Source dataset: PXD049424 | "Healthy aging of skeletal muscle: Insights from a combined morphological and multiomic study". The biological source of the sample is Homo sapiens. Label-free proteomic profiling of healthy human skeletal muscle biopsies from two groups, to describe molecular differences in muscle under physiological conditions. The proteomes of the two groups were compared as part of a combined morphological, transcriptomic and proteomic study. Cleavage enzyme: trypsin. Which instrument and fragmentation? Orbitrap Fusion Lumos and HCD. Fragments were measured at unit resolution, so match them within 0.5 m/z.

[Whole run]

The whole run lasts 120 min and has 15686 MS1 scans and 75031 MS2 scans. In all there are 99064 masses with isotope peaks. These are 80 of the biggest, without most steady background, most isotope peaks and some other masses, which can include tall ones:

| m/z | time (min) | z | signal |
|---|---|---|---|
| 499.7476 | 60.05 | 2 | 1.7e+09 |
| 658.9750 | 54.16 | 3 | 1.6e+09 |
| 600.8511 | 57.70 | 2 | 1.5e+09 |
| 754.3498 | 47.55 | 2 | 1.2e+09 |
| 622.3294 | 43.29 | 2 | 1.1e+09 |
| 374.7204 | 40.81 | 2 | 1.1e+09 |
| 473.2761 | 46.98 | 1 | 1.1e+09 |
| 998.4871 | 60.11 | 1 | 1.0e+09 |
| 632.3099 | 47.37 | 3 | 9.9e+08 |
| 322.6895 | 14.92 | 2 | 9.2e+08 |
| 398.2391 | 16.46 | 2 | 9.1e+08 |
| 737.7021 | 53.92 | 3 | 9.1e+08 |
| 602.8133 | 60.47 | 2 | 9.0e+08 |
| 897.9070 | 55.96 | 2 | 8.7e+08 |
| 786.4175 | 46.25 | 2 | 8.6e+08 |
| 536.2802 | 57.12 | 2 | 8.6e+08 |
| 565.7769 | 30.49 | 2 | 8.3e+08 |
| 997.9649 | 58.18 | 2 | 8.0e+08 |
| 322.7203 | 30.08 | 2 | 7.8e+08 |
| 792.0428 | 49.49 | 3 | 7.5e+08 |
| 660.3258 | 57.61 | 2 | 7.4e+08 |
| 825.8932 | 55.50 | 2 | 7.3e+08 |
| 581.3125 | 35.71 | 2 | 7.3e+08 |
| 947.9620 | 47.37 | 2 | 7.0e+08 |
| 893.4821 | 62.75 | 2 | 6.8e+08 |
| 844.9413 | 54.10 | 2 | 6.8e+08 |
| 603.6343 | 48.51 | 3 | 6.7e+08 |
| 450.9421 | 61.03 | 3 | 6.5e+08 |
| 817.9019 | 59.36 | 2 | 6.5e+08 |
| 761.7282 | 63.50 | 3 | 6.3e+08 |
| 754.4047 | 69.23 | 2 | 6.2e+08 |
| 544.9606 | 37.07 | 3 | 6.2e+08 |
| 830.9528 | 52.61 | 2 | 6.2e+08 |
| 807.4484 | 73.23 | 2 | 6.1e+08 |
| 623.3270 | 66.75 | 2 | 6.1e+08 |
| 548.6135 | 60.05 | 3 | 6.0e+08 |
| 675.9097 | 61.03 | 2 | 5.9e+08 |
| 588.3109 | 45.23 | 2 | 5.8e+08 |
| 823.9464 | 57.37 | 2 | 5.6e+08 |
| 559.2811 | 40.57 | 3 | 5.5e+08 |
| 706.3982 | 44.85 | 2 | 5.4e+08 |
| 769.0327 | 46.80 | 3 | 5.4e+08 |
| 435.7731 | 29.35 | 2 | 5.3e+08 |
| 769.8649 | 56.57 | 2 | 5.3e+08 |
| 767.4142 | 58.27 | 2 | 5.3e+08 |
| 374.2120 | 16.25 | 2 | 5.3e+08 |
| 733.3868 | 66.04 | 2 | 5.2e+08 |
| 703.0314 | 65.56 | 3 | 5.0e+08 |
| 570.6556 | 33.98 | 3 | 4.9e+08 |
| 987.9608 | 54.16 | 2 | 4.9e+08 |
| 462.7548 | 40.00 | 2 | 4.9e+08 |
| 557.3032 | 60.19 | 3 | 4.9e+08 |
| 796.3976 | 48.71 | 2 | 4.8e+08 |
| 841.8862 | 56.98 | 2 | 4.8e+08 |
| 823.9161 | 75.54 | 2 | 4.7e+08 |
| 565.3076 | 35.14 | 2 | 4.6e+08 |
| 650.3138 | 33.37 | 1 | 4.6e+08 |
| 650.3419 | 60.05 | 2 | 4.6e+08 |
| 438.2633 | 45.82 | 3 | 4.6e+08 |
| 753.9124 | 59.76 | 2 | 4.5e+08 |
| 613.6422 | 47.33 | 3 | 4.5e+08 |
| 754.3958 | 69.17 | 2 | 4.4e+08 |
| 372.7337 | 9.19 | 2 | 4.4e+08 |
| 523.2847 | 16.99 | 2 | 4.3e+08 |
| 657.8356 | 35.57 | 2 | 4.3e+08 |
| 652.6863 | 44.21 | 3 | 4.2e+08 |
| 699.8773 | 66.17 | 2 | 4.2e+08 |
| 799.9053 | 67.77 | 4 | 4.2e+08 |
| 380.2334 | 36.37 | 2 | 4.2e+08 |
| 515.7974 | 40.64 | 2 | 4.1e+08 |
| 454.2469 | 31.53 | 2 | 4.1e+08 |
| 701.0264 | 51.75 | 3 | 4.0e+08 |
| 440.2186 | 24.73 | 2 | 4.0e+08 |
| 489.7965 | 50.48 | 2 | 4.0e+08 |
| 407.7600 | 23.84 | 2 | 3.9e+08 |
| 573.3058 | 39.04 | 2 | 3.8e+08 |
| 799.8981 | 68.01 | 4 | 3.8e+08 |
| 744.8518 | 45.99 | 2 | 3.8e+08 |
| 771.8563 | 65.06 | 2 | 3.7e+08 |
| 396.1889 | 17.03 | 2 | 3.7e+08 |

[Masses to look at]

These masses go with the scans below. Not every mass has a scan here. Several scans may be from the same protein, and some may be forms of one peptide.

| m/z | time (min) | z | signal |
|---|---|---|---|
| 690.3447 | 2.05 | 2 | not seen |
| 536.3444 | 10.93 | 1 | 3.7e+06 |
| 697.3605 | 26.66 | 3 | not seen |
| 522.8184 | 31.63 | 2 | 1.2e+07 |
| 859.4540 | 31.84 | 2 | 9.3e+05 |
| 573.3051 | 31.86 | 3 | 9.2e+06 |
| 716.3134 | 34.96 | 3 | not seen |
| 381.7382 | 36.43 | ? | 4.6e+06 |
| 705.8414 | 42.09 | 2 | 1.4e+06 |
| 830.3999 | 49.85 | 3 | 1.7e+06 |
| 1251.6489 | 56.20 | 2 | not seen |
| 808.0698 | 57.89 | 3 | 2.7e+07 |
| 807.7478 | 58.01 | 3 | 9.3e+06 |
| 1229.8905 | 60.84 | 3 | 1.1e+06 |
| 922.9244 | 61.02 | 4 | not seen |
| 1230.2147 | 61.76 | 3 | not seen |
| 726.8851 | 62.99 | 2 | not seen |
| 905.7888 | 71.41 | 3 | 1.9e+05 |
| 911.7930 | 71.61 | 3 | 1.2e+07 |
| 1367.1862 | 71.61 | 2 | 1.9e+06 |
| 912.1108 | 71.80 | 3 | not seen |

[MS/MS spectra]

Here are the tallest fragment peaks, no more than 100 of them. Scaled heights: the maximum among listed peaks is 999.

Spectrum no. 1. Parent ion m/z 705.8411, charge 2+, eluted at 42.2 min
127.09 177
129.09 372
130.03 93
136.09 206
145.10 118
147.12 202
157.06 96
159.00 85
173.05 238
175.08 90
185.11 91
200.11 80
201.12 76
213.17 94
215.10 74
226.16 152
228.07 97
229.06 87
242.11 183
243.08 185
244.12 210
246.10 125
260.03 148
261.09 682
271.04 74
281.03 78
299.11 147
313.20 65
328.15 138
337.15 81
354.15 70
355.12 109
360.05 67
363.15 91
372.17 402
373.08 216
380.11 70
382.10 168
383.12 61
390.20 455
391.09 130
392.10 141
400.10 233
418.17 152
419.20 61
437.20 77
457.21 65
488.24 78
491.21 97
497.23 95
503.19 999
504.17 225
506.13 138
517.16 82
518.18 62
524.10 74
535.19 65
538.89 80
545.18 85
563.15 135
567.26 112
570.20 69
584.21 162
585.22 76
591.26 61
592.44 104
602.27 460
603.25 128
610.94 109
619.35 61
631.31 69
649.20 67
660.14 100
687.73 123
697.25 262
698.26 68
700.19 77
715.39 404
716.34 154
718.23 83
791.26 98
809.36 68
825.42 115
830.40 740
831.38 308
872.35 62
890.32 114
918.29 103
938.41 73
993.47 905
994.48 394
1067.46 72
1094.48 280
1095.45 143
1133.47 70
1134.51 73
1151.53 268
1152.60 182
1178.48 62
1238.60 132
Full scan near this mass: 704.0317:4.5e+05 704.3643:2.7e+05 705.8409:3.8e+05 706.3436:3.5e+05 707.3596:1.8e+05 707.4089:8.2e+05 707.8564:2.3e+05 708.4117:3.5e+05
Rank 1: GDSGTYDLVLENK
How sure: very strong, 99%
Source protein: Titin (TTN, Q8WZ42)
Marked peaks: y1-H2O = 129.09; immonium Y = 136.09; a2 = 145.10; y1 = 147.12; b2 = 173.05; b3-H2O = 242.11; y2-H2O = 243.08; y2-NH3 = 244.12; b3 = 260.03; y2 = 261.09; b4-H2O = 299.11; y3-H2O = 372.17; y3 = 390.20; y3 iso1 = 391.09; b5-H2O = 400.10; b5 = 418.17; y8-H2O(2+) = 488.24; y8(2+) = 497.23; y4 = 503.19; y4 iso1 = 504.17; b6-H2O = 563.15; y5 = 602.27; y5 iso1 = 603.25; y6 = 715.39; y6 iso1 = 716.34; b8-H2O = 791.26; b8 = 809.36; y7 = 830.40; y7 iso1 = 831.38; b9-H2O = 890.32; y8 = 993.47; y8 iso1 = 994.48; y9 = 1094.48; y9 iso1 = 1095.45; y10-NH3 = 1134.51; y10 = 1151.53; y10 iso1 = 1152.60; y11 = 1238.60

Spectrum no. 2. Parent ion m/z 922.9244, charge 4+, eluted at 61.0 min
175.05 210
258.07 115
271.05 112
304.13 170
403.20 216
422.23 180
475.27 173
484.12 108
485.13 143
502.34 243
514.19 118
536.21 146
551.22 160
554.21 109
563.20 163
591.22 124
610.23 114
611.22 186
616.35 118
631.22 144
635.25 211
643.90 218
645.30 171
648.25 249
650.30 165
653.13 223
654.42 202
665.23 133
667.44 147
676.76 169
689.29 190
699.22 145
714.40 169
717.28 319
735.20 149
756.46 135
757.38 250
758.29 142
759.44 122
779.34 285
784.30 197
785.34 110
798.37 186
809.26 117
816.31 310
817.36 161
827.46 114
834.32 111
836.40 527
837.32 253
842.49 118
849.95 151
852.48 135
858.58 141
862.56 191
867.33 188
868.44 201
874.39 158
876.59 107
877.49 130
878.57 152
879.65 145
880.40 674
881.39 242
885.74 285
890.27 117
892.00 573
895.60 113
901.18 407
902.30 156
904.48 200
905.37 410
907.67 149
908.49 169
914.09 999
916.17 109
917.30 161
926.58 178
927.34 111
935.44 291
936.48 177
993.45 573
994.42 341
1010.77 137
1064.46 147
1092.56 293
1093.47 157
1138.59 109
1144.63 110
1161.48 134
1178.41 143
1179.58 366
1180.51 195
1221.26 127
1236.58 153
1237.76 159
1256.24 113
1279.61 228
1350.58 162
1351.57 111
Rank 1: THTLTVMTEEQEDEGVYTC[Carbamidomethyl]IATNEVGEVETSSK as its M+1 isotope
How sure: strong, 95%
Source protein: Titin (TTN, Q8WZ42)
Marked peaks: y3-NH3 = 304.13; y4 = 422.23; y5 = 551.22; b5 = 554.21; y6 = 650.30; y7 = 779.34; b7 = 784.30; b7 iso1 = 785.34; y8 = 836.40; y8 iso1 = 837.32; b16-H2O(2+) = 892.00; b16(2+) = 901.18; y9 = 935.44; y9 iso1 = 936.48; y10 = 1064.46; y21(2+) = 1144.63; y11-NH3 = 1161.48; y11 = 1178.41; y12 = 1279.61; y13 = 1350.58; y13 iso1 = 1351.57

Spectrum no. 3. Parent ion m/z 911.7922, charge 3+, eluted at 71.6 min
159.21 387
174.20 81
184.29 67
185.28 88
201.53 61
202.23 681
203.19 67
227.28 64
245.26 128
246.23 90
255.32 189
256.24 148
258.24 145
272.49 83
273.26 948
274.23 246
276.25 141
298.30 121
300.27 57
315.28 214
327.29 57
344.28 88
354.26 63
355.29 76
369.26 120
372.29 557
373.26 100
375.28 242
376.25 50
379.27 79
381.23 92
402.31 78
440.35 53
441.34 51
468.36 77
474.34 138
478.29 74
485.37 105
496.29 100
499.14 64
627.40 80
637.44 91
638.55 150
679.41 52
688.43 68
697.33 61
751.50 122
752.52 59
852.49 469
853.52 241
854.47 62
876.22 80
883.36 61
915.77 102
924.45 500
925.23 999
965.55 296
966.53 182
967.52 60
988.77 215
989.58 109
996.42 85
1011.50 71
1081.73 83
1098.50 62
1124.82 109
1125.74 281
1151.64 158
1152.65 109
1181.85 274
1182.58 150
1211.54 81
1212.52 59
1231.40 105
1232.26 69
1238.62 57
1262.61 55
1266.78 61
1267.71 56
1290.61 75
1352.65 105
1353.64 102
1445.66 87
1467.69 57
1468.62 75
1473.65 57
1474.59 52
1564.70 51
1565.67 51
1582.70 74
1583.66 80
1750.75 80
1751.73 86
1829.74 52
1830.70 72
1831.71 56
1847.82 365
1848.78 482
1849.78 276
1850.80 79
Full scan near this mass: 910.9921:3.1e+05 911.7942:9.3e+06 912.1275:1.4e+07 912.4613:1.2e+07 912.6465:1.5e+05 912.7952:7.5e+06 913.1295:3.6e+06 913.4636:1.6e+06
Rank 1: NSAVISWKPPADDGGSWITNYVVEK
How sure: very strong, 99%
Source protein: Titin (TTN, Q8WZ42)
Marked peaks: immonium W = 159.21; a2 = 174.20; b2 = 202.23; a3 = 245.26; y2-H2O = 258.24; b3 = 273.26; y2 = 276.25; a4 = 344.28; b4-H2O = 354.26; b4-NH3 = 355.29; b4 = 372.29; b4 iso1 = 373.26; y3 = 375.28; b5-NH3 = 468.36; y4 = 474.34; b5 = 485.37; y5 = 637.44; y6 = 751.50; y6 iso1 = 752.52; y7 = 852.49; y7 iso1 = 853.52; y16(2+) or b17-H2O(2+) = 876.22; y17(2+) = 924.45; y8 = 965.55; y18(2+) = 988.77; y19(2+) = 1081.73; y9 or b11 = 1151.64; y21(2+) = 1181.85; y22(2+) = 1231.40; y10 = 1238.62; y12 = 1352.65; y12 iso1 = 1353.64; y13 = 1467.69; y16 = 1750.75; y16 iso1 = 1751.73; y17 = 1847.82; y17 iso1 = 1848.78

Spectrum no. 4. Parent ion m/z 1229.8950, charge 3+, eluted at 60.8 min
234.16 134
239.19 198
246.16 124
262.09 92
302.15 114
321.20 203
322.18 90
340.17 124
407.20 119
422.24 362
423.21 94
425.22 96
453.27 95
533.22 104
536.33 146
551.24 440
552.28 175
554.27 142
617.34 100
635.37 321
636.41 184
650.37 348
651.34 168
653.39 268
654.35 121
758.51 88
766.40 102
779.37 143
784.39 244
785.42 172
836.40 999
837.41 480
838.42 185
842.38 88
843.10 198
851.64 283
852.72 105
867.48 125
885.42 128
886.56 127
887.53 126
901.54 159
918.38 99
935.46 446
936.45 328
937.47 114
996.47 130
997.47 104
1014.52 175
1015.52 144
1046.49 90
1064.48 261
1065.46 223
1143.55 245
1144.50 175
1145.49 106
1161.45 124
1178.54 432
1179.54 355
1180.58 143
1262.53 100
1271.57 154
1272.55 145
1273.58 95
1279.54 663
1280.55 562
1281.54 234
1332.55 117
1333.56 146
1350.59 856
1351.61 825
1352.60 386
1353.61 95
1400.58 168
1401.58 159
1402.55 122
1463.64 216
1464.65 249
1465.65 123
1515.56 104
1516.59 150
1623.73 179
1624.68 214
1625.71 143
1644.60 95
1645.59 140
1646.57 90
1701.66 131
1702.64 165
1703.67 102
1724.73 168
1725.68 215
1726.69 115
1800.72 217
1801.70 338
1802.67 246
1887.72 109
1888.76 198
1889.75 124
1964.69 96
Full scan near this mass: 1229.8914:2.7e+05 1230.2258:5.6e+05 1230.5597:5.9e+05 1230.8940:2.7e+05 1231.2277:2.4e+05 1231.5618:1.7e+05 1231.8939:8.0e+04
Rank 1: THTLTVMTEEQEDEGVYTC[Carbamidomethyl]IATNEVGEVETSSK
How sure: very strong, 99%
Source protein: Titin (TTN, Q8WZ42)
Marked peaks: y2 = 234.16; b2 = 239.19; y3 = 321.20; b3 = 340.17; y4 = 422.24; y4 iso1 = 423.21; a4 = 425.22; b4 = 453.27; y5-H2O or y10(2+) = 533.22; y5 = 551.24; y5 iso1 = 552.28; b5 = 554.27; b6-H2O = 635.37; y6 = 650.37; y6 iso1 = 651.34; b6 = 653.39; b6 iso1 = 654.35; b13(2+) = 758.51; b7-H2O = 766.40; y7 = 779.37; b7 = 784.39; y8 = 836.40; y8 iso1 = 837.41; b15(2+) = 851.64; b8-H2O = 867.48; b8 = 885.42; y9-NH3 = 918.38; y9 = 935.46; y9 iso1 = 936.45; b9-H2O = 996.47; b9-H2O iso1 = 997.47; b9 = 1014.52; b9 iso1 = 1015.52; y10-H2O = 1046.49; y10 = 1064.48; y10 iso1 = 1065.46; b10 = 1143.55; y11 = 1178.54; y11 iso1 = 1179.54; y12-NH3 = 1262.53; b11 = 1271.57; b11 iso1 = 1272.55; y12 = 1279.54; y12 iso1 = 1280.55; y13-NH3 = 1333.56; y13 = 1350.59; y13 iso1 = 1351.61; b12 = 1400.58; b12 iso1 = 1401.58; y14 = 1463.64; b13 = 1515.56; y15 = 1623.73; b29-H2O(2+) = 1624.68; b14 = 1644.60; b15 = 1701.66; b15 iso1 = 1702.64; y16 = 1724.73; b16 = 1800.72; y17 = 1887.72

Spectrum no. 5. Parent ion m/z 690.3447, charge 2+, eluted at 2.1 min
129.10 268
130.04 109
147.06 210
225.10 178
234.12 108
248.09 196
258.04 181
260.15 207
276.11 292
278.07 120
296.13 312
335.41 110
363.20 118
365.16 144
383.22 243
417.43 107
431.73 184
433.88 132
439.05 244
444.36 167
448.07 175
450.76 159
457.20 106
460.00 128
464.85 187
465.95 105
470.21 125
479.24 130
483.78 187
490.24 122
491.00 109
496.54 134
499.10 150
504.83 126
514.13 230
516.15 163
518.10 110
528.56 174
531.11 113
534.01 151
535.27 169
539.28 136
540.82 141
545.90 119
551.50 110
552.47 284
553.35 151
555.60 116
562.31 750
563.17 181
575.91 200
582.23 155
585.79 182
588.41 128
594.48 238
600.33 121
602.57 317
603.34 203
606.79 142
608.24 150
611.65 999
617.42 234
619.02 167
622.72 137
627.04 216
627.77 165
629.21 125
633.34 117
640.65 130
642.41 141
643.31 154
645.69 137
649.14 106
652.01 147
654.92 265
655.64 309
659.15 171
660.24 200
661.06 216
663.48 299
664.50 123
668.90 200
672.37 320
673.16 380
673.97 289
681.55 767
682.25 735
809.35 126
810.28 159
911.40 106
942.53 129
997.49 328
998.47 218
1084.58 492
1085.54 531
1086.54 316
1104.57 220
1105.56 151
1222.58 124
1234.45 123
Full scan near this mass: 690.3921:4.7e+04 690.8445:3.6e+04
Rank 1: ASHSSTKELYEK
How sure: very strong, 99%
Source protein: Titin (TTN, Q8WZ42)
Marked peaks: y1-H2O = 129.10; y1 = 147.06; y2 = 276.11; b3-H2O = 278.07; b3 = 296.13; b4-H2O = 365.16; b4 = 383.22; y3 = 439.05; b5 = 470.21; y4-NH3 = 535.27; y4 = 552.47; y10(2+) = 611.65; precursor-H2O(2+) = 681.55; y6 = 809.35; y8 = 997.49; y8 iso1 = 998.47; y9 = 1084.58; b10 = 1104.57; b10 iso1 = 1105.56

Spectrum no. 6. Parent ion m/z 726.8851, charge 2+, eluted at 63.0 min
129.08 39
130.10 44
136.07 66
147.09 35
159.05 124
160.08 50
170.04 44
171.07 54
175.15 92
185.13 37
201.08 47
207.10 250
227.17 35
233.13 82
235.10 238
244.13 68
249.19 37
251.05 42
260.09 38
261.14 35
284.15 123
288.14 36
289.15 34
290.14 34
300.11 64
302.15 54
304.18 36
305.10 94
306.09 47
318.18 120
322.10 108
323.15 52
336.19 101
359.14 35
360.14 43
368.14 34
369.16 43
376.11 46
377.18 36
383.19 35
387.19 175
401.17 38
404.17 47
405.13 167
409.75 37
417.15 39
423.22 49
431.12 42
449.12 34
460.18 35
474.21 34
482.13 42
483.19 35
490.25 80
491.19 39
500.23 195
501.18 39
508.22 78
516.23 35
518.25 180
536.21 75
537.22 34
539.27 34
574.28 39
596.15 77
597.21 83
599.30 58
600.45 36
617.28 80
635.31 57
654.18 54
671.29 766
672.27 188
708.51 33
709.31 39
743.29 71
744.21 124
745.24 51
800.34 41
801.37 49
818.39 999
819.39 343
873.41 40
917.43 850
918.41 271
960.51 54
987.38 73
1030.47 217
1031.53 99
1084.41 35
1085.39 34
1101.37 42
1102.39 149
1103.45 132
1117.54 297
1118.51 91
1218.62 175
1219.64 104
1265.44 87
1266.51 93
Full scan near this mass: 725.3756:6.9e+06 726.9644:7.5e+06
Rank 1: SFTSLVFPNGVER
How sure: strong, 90%
Source protein: Titin (TTN, Q8WZ42)
Marked peaks: y1 = 175.15; a2 = 207.10; b2 = 235.10; y2 = 304.18; b3-H2O = 318.18; b3 or y6(2+) = 336.19; b4-H2O = 405.13; b4 = 423.22; y4 = 460.18; a5 = 508.22; b5-H2O = 518.25; b5 = 536.21; b5 iso1 = 537.22; y5 = 574.28; b6-H2O = 617.28; b6 = 635.31; y6 = 671.29; y6 iso1 = 672.27; y7-H2O = 800.34; y7-NH3 = 801.37; y7 = 818.39; y7 iso1 = 819.39; y8 = 917.43; y8 iso1 = 918.41; y9 = 1030.47; y9 iso1 = 1031.53; y10 = 1117.54; y10 iso1 = 1118.51; y11 = 1218.62; y11 iso1 = 1219.64

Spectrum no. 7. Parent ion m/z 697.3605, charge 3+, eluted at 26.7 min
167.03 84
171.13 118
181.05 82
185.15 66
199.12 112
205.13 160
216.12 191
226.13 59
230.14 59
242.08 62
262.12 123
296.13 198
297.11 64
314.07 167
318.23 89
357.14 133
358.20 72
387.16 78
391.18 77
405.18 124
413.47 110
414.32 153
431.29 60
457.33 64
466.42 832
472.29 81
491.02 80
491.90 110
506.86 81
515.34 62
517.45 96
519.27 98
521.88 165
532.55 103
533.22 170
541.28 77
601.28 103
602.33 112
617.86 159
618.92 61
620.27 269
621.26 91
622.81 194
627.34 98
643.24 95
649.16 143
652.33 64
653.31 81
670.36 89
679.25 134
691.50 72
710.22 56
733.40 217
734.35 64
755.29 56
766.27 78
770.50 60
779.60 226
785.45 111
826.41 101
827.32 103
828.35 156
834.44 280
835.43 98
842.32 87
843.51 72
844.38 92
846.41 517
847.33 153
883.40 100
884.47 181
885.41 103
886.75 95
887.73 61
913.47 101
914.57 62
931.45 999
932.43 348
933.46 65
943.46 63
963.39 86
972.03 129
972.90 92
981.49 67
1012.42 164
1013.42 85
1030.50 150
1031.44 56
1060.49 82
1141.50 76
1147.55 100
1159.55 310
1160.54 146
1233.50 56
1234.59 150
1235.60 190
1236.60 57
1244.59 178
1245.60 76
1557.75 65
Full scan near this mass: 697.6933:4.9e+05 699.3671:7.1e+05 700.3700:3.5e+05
Rank 1: FGLSKPSEPSEPTITKEDK
How sure: very strong, 99%
Source protein: Titin (TTN, Q8WZ42)
Marked peaks: b2 = 205.13; y2 = 262.12; b3 = 318.23; b4-H2O = 387.16; y3 = 391.18; b4 = 405.18; y8(2+) = 466.42; b9(2+) = 472.29; b10-H2O(2+) = 506.86; b5-H2O = 515.34; y4 = 519.27; y9-H2O(2+) = 521.88; b5 = 533.22; y5-H2O or a6 = 602.33; y5 = 620.27; y5 iso1 = 621.26; y11(2+) = 622.81; b13-H2O(2+) = 670.36; b13(2+) = 679.25; precursor-H2O(3+) = 691.50; y6 = 733.40; y6 iso1 = 734.35; y14-H2O(2+) = 770.50; y14(2+) = 779.60; b8-H2O = 828.35; y7 = 834.44; y7 iso1 = 835.43; b8 = 846.41; b8 iso1 = 847.33; y8-H2O = 913.47; y8-H2O iso1 = 914.57; y8 = 931.45; y8 iso1 = 932.43; y18(2+) = 972.03; b10 = 1030.50; b10 iso1 = 1031.44; y9 = 1060.49; b11-H2O = 1141.50; y10 = 1147.55; b11 = 1159.55; b11 iso1 = 1160.54; y11 = 1244.59; y11 iso1 = 1245.60; y14 = 1557.75

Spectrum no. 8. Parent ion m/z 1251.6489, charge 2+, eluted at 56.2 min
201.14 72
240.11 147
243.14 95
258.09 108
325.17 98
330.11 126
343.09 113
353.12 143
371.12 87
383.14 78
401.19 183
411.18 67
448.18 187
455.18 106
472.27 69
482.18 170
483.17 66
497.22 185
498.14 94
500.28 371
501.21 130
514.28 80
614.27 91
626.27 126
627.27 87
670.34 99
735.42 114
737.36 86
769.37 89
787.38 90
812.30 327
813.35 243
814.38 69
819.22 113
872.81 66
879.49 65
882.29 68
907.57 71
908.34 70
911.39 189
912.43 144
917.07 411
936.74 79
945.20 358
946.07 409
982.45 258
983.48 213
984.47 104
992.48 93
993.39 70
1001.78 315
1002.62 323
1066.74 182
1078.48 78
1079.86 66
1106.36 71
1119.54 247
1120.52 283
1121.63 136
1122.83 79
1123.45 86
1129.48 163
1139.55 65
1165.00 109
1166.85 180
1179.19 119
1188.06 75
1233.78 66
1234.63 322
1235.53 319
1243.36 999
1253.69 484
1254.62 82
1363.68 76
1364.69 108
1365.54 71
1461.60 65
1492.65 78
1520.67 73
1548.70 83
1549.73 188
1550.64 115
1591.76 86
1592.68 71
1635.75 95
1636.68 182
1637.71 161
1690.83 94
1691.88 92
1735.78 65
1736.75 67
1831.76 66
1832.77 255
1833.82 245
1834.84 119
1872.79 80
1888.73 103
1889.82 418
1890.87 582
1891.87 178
Rank 1: VASIEIGPVSGQ[Deamidated]IMHAVGEEGGHVK
How sure: strong, 90%
Source protein: Titin (TTN, Q8WZ42)
Marked peaks: b3-H2O = 240.11; b3 = 258.09; a4 = 343.09; b4-H2O = 353.12; b4 = 371.12; y3 = 383.14; a5 = 472.27; b5-H2O = 482.18; y5 = 497.22; b5 = 500.28; b5 iso1 = 501.21; y6 = 626.27; b7 = 670.34; y7-H2O = 737.36; y8 = 812.30; y9 = 911.39; y18(2+) = 917.07; y19(2+) = 945.20; y10 = 982.45; b11-H2O = 992.48; b11-H2O iso1 = 993.39; y20(2+) = 1001.78; y21(2+) = 1066.74; y11 = 1119.54; b12 = 1139.55; b13-H2O = 1234.63; y13 = 1363.68; y14 = 1492.65; b15 = 1520.67; y15 = 1549.73; y15 iso1 = 1550.64; b16 = 1591.76; b16 iso1 = 1592.68; y16 = 1636.68; y16 iso1 = 1637.71; b17 = 1690.83; b17 iso1 = 1691.88; y17 = 1735.78; y17 iso1 = 1736.75; y18 = 1832.77; y18 iso1 = 1833.82; y19-NH3 = 1872.79; y19 = 1889.82; y19 iso1 = 1890.87

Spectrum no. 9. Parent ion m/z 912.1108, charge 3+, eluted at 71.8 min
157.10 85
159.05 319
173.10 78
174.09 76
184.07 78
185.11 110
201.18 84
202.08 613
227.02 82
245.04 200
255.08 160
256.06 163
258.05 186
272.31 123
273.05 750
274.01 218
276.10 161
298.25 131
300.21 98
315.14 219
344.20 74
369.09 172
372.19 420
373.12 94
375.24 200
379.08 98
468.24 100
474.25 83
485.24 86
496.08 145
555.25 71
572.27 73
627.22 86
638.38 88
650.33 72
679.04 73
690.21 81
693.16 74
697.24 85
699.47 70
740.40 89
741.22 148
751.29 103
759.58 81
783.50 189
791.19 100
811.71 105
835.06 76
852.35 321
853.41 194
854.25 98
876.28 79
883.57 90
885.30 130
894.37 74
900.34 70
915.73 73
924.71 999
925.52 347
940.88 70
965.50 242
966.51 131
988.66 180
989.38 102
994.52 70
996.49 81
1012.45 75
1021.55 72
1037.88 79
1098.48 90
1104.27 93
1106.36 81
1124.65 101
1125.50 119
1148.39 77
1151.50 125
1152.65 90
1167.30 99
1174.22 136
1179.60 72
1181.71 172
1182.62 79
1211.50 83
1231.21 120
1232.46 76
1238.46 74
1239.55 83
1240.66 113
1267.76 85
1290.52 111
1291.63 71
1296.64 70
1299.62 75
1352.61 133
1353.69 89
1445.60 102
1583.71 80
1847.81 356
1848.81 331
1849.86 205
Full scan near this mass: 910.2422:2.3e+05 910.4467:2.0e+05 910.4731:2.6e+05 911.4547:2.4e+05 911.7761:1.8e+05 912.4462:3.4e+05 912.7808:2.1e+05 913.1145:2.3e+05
Rank 1: NSAVISWKPPADDGGSWITN[Deamidated]YVVEK
How sure: weak, 45%
Other candidates: other [weak, 55%]
Source protein: Titin (TTN, Q8WZ42), if the peptide is right
Marked peaks: immonium W = 159.05; b2-H2O = 184.07; b2-NH3 = 185.11; b2 = 202.08; a3 = 245.04; b3-H2O = 255.08; b3-NH3 = 256.06; y2-H2O = 258.05; b3 = 273.05; y2 = 276.10; a4 = 344.20; b4 = 372.19; b4 iso1 = 373.12; y3 = 375.24; b5-NH3 = 468.24; y4 = 474.25; b5 = 485.24; b6-NH3 = 555.25; b6 = 572.27; b7-H2O = 740.40; y7 = 853.41; y7 iso1 = 854.25; b17(2+) = 885.30; y17(2+) = 924.71; b9-H2O = 965.50; y18(2+) = 989.38; y20(2+) = 1125.50; b11 = 1151.50; y10 = 1239.55; y11 = 1296.64; y14 = 1583.71

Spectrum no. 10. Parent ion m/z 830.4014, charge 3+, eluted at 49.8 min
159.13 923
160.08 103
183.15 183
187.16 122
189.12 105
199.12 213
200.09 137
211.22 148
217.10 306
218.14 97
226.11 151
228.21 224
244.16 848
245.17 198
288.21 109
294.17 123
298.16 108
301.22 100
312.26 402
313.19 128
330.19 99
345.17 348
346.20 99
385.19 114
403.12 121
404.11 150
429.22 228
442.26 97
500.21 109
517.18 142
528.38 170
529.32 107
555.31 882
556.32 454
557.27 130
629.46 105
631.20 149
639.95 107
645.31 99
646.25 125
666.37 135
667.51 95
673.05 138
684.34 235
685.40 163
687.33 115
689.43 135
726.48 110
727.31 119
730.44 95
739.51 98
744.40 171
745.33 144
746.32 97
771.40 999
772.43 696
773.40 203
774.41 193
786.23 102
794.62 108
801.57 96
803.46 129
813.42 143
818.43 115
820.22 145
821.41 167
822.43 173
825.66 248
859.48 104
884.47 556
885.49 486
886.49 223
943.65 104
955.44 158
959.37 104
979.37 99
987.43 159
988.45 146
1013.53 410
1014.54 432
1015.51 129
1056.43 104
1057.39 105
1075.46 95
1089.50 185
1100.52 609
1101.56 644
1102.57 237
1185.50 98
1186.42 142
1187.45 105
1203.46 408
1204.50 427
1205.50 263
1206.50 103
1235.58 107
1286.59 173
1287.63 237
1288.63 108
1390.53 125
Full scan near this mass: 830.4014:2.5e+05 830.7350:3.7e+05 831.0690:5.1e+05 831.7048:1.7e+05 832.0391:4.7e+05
Rank 1: VKC[Carbamidomethyl]ENLGGESEWSEISEPITPK
How sure: very strong, 99%
Source protein: Titin (TTN, Q8WZ42)
Marked peaks: immonium W = 159.13; y2-H2O = 226.11; b2 = 228.21; y2 = 244.16; y3 = 345.17; b4-NH3 = 500.21; b4 = 517.18; y5 = 555.31; b5 = 631.20; y6-H2O = 666.37; y6 = 684.34; b6-NH3 = 727.31; b6 = 744.40; y7 = 771.40; b14(2+) = 803.46; y8 = 884.47; b9 = 987.43; y9 = 1013.53; b10-H2O = 1056.43; b10-NH3 = 1057.39; y10 = 1100.52; b11-H2O = 1185.50; b11 = 1203.46; y11 = 1286.59

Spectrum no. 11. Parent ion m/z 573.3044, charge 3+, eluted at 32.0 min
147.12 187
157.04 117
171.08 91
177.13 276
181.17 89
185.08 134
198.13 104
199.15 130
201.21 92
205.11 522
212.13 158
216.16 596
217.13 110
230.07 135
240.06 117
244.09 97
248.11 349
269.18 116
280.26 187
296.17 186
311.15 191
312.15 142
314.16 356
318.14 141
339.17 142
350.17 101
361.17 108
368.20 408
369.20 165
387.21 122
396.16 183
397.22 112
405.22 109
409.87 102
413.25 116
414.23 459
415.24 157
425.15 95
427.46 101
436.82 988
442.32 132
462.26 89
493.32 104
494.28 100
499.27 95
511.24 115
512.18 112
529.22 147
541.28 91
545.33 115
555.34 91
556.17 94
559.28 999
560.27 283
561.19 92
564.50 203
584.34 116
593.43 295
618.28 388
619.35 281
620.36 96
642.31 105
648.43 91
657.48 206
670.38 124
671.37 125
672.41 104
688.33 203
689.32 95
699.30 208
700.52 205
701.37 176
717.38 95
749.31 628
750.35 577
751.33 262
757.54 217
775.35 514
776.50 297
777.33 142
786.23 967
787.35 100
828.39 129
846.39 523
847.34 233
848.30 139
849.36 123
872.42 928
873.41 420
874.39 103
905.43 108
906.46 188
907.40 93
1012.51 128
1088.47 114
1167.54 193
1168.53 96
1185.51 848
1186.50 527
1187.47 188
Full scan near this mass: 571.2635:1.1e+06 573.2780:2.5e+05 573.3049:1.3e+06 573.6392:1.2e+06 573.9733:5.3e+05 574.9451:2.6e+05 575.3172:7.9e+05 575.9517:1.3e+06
Relative to scan 7, the neutral mass is about 372.17 Da lighter. Recurring here: scan 7's b2, b3, b4 and b8. Shifted by that mass: scan 7's y4 to 147.12 (y1 here), y5 to 248.11 (y2 here), y6 to 361.17 (y3 here), y7 to 462.26 (y4 here), y8 to 559.28 (y5 here).
Rank 1: FGLSKPSEPSEPTITK
How sure: very strong, 99%
Source protein: Titin (TTN, Q8WZ42)
Marked peaks: y1 = 147.12; b2 = 205.11; y2-H2O = 230.07; y2 = 248.11; y5(2+) = 280.26; b3 = 318.14; y3 = 361.17; b4 = 405.22; y8(2+) = 436.82; y4 = 462.26; y5-H2O = 541.28; y5 = 559.28; y5 iso1 = 560.27; y11(2+) = 593.43; y12(2+) = 657.48; b13-H2O(2+) or y6-H2O = 670.38; y6 = 688.33; y6 iso1 = 689.32; b7-H2O = 699.30; b7 = 717.38; y14(2+) = 757.54; y7 = 775.35; y7 iso1 = 776.50; b15(2+) or y15(2+) = 786.23; b8-H2O = 828.39; b8 = 846.39; b8 iso1 = 847.34; y8 = 872.42; y8 iso1 = 873.41; b10-H2O = 1012.51; y10 = 1088.47; y11 = 1185.51; y11 iso1 = 1186.50

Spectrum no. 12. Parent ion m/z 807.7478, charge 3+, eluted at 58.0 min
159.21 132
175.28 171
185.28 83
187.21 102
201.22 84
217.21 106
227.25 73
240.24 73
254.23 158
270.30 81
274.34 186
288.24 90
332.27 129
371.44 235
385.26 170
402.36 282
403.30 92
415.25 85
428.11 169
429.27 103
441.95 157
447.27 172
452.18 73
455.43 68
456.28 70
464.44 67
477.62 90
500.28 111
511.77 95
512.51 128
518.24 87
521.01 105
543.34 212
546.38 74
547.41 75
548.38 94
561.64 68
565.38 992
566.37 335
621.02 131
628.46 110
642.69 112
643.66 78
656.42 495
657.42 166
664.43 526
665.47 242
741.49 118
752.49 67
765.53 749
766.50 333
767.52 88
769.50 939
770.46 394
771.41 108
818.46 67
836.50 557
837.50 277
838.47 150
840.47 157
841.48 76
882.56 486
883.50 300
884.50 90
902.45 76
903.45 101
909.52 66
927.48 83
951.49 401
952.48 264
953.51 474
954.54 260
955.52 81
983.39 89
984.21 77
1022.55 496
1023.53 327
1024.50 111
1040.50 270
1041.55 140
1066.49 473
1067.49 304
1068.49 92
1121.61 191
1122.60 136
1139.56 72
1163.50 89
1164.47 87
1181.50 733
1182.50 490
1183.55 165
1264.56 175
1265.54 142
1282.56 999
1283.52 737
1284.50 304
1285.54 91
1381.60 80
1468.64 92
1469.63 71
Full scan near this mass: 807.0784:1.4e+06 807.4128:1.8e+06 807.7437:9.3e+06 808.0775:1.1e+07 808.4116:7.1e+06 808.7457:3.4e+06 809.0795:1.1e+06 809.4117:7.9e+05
Rank 1: GGYHQLIIASVTDDDATVYQVR
How sure: strong, 90%
Source protein: Titin (TTN, Q8WZ42)
Marked peaks: y1 = 175.28; y2 = 274.34; b7(2+) or y3-NH3 = 385.26; y3 = 402.36; y3 iso1 = 403.30; b4 = 415.25; b8(2+) = 441.95; b9(2+) = 477.62; b10(2+) = 521.01; b5 = 543.34; y4-H2O = 547.41; y4-NH3 = 548.38; y4 = 565.38; y4 iso1 = 566.37; b12(2+) = 621.02; b6 = 656.42; b6 iso1 = 657.42; y5 = 664.43; y5 iso1 = 665.47; a7 = 741.49; b7-NH3 = 752.49; y6 = 765.53; y6 iso1 = 766.50; b7 = 769.50; y7 = 836.50; y7 iso1 = 837.50; b8 = 882.56; y8 = 951.49; y8 iso1 = 952.48; b9 = 953.51; b9 iso1 = 954.54; b10-H2O = 1022.55; b10-H2O iso1 = 1023.53; b10 = 1040.50; b10 iso1 = 1041.55; y9 = 1066.49; y9 iso1 = 1067.49; b11-H2O = 1121.61; b11-H2O iso1 = 1122.60; b11 = 1139.56; y10-H2O = 1163.50; y10 = 1181.50; y10 iso1 = 1182.50; y11 = 1282.56; y11 iso1 = 1283.52; y12 = 1381.60; y13 = 1468.64; y13 iso1 = 1469.63

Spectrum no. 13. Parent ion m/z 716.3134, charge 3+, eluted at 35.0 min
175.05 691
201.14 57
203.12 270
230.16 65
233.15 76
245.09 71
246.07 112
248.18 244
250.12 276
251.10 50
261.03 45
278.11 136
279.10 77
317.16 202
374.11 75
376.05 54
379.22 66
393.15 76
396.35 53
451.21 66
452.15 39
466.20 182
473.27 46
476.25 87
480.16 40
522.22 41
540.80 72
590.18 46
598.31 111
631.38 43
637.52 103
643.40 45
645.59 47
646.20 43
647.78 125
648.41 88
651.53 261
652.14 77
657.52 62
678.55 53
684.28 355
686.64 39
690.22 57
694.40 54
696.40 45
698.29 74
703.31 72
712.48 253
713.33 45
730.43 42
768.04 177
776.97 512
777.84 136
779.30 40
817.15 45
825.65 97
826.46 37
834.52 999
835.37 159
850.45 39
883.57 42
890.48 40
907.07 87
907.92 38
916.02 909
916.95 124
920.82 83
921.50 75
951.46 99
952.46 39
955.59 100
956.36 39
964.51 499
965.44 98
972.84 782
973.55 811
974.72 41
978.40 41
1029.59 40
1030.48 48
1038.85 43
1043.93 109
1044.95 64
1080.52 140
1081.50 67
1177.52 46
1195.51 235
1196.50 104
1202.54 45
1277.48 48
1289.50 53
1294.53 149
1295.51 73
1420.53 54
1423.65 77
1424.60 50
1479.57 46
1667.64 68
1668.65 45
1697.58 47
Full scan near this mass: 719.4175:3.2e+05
Rank 1: AMNYDEEVDETREVSMTK
How sure: very strong, 99%
Source protein: Titin (TTN, Q8WZ42)
Marked peaks: a2 = 175.05; b2 = 203.12; y2-H2O = 230.16; y2 = 248.18; b3 = 317.16; y3 = 379.22; y4 = 466.20; y8(2+) = 476.25; b4 = 480.16; y9(2+) = 540.80; y10(2+) = 598.31; y11(2+) = 647.78; y6 = 694.40; y12(2+) = 712.48; y13-H2O(2+) = 768.04; y13(2+) = 776.97; y14(2+) = 834.52; y7 = 850.45; y15-H2O(2+) = 907.07; y15(2+) = 916.02; y8 = 951.46; y16(2+) = 972.84; y9 = 1080.52; y9 iso1 = 1081.50; y10-H2O = 1177.52; y10 = 1195.51; y11 = 1294.53; y11 iso1 = 1295.51; y12 = 1423.65; y12 iso1 = 1424.60; y14 = 1667.64; y14 iso1 = 1668.65

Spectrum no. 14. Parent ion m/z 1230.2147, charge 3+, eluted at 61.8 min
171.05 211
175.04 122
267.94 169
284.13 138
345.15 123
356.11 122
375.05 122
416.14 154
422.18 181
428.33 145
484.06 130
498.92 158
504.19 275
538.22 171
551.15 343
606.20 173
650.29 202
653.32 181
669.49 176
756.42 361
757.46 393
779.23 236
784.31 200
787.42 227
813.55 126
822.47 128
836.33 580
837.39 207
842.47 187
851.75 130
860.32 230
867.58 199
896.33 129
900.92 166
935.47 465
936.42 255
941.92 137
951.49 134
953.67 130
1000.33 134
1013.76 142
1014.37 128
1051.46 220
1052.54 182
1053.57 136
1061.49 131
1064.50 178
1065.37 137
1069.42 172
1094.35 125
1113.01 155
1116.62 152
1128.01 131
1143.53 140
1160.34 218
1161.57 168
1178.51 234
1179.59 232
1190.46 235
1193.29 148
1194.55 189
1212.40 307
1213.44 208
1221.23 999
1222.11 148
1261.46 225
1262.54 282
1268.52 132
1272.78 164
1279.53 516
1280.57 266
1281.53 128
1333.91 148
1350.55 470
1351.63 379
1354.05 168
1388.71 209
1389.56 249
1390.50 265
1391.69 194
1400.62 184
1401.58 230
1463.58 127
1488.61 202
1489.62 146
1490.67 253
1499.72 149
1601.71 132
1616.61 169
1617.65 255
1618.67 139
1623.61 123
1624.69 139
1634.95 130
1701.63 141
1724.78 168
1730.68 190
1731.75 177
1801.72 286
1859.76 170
Against scan 4, this peptide measures about 0.96 Da heavier. Recurring here: that scan's y9, y10, y11, y12, y13, y14, y15 and y16.
Rank 1: THTLTVMTEEQ[Deamidated]EDEGVYTC[Carbamidomethyl]IATNEVGEVETSSK
How sure: moderate, 65%
Other candidates: THTLTVMTEEQEDEGVYTC[Carbamidomethyl]IATNEVGEVETSSK as its M+1 isotope [very weak, 30%]
Source protein: Titin (TTN, Q8WZ42)
Marked peaks, taking the likeliest candidate: y4 = 422.18; y5 = 551.15; y6 = 650.29; b6 = 653.32; y7 = 779.23; b7 = 784.31; y8 = 836.33; y8 iso1 = 837.39; b15(2+) = 851.75; y9 = 935.47; y9 iso1 = 936.42; b9 = 1014.37; y10 = 1064.50; y10 iso1 = 1065.37; b10 = 1143.53; y11 = 1178.51; y12-NH3 = 1262.54; y12 = 1279.53; y12 iso1 = 1280.57; y13 = 1350.55; y13 iso1 = 1351.63; b12 = 1401.58; y14 = 1463.58; a13 = 1488.61; a14 = 1617.65; y15 = 1623.61; y15 iso1 = 1624.69; y16 = 1724.78; b16 = 1801.72

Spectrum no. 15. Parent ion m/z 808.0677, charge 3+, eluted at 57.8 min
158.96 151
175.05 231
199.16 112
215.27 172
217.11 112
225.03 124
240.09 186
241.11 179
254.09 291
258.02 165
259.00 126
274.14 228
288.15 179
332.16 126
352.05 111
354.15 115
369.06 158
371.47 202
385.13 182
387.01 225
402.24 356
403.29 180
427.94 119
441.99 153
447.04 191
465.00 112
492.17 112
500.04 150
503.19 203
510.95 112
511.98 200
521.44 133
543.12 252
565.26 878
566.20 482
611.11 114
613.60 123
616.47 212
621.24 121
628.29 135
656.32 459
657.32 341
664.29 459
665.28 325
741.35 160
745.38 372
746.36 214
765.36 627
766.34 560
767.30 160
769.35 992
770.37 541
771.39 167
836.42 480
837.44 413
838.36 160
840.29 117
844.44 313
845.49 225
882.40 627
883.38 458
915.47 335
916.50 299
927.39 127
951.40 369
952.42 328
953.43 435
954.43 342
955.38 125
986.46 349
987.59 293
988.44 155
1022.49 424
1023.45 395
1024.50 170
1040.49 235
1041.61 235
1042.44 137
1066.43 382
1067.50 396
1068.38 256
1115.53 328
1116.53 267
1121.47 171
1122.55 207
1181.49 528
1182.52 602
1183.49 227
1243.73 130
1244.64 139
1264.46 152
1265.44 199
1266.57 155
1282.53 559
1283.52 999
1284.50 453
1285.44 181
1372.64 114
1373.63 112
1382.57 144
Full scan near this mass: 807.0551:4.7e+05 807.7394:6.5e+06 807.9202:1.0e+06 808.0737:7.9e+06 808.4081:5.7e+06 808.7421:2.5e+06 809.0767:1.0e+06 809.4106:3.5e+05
Rank 1: GGYHQLIIASVTDDDATVYQVR as its M+1 isotope
How sure: weak, 40%
Other candidates: GGYHQLIIASVTDDDATVYQ[Deamidated]VR [very weak, 20%]; other [weak, 40%]
Source protein: Titin (TTN, Q8WZ42), if the peptide is right
Marked peaks, taking the likeliest candidate: y1 = 175.05; y2 = 274.14; y3-NH3 or b7(2+) = 385.13; y3 = 402.24; b8(2+) = 441.99; b5 = 543.12; y4 = 565.26; b12(2+) = 621.24; a6 = 628.29; b6 = 656.32; y5 = 664.29; a7 = 741.35; y6 = 765.36; b7 = 769.35; y7 = 836.42; b8 = 882.40; y8 = 951.40; b9 = 953.43; b10-H2O = 1022.49; b10 = 1040.49; y9 = 1066.43; y10 = 1181.49; y21(2+) = 1182.52; y11 = 1282.53

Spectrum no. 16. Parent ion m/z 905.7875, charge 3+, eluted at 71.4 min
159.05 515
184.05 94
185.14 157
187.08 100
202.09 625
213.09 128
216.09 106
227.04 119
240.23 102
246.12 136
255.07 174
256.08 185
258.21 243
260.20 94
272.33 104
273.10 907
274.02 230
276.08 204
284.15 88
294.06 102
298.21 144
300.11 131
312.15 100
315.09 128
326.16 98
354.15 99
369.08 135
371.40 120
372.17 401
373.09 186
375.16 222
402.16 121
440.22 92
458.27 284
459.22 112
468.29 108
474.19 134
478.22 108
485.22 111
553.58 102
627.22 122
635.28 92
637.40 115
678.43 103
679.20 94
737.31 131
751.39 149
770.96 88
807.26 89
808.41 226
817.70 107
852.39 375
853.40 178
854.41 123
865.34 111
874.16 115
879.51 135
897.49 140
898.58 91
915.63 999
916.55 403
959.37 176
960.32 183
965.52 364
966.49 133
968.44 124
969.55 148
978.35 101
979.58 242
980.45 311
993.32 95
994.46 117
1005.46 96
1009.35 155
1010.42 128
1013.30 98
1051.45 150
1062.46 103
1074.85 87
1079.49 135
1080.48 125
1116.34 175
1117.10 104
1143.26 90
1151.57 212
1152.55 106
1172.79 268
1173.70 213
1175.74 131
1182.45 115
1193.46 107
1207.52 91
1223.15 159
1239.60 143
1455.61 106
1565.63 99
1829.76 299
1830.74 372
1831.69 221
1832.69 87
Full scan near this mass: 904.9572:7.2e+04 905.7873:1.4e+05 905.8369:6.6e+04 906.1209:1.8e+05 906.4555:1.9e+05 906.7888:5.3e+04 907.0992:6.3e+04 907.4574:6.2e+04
Rank 1: NSAVISWKPPAD[Dehydrated]DGGSWITNYVVEK
How sure: very weak, 35%
Other candidates: NSAVISWKPPADD[Dehydrated]GGSWITNYVVEK [very weak, 35%]; NSAVISWKPPADDGGS[Dehydrated]WITNYVVEK [very weak, 15%]; other [very weak, 15%]
Source protein: Titin (TTN, Q8WZ42)
Marked peaks, taking the likeliest candidate: immonium W = 159.05; b2-H2O = 184.05; b2 = 202.09; b3-H2O = 255.07; b3-NH3 = 256.08; b3 = 273.10; y2 = 276.08; b4-H2O = 354.15; b4 = 372.17; y3 = 375.16; y4 = 474.19; b5 = 485.22; y5 = 637.40; y6 = 751.39; y7 = 852.39; y7 iso1 = 853.40; y17(2+) = 915.63; y8 = 965.52; y18(2+) = 979.58; y20(2+) = 1116.34; y9 or b11 = 1151.57; y21(2+) = 1172.79; y17 = 1829.76; y17 iso1 = 1830.74

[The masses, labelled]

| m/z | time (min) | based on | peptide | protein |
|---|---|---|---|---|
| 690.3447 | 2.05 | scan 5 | ASHSSTKELYEK | TTN |
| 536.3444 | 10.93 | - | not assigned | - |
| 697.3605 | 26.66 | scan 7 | FGLSKPSEPSEPTITKEDK | TTN |
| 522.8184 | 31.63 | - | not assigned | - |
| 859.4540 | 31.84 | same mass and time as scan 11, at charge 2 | FGLSKPSEPSEPTITK | TTN |
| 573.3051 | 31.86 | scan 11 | FGLSKPSEPSEPTITK | TTN |
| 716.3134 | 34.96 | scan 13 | AMNYDEEVDETREVSMTK | TTN |
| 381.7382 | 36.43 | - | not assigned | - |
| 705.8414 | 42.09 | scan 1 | GDSGTYDLVLENK | TTN |
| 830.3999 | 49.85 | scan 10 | VKC[Carbamidomethyl]ENLGGESEWSEISEPITPK | TTN |
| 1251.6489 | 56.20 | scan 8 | VASIEIGPVSGQ[Deamidated]IMHAVGEEGGHVK | TTN |
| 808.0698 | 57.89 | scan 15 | GGYHQLIIASVTDDDATVYQVR as its M+1 isotope (only a guess) | TTN, if the peptide is right |
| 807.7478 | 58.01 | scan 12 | GGYHQLIIASVTDDDATVYQVR | TTN |
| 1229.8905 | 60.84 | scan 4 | THTLTVMTEEQEDEGVYTC[Carbamidomethyl]IATNEVGEVETSSK | TTN |
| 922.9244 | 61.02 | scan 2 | THTLTVMTEEQEDEGVYTC[Carbamidomethyl]IATNEVGEVETSSK as its M+1 isotope | TTN |
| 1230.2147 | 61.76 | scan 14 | THTLTVMTEEQ[Deamidated]EDEGVYTC[Carbamidomethyl]IATNEVGEVETSSK (uncertain) | TTN |
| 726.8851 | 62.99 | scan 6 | SFTSLVFPNGVER | TTN |
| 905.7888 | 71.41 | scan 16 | NSAVISWKPPAD[Dehydrated]DGGSWITNYVVEK (site uncertain) | TTN |
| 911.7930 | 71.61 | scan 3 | NSAVISWKPPADDGGSWITNYVVEK | TTN |
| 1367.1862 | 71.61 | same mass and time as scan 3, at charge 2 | NSAVISWKPPADDGGSWITNYVVEK | TTN |
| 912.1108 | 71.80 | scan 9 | NSAVISWKPPADDGGSWITN[Deamidated]YVVEK (only a guess) | TTN, if the peptide is right |

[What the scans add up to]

- Scans 1, 2, 3, 4, 5, 6, 7, 8, 10, 11, 12, 13, 14 and 16: 11 peptides of Titin (TTN, Q8WZ42). These scans cover residues 31127-31139, 31514-31546, 31665-31689, 31826-31847, 31909-31930, 32008-32020, 32127-32145, 32148-32177 and 32489-32513 of its 34350 residues. Scans 9 and 15 may belong here too.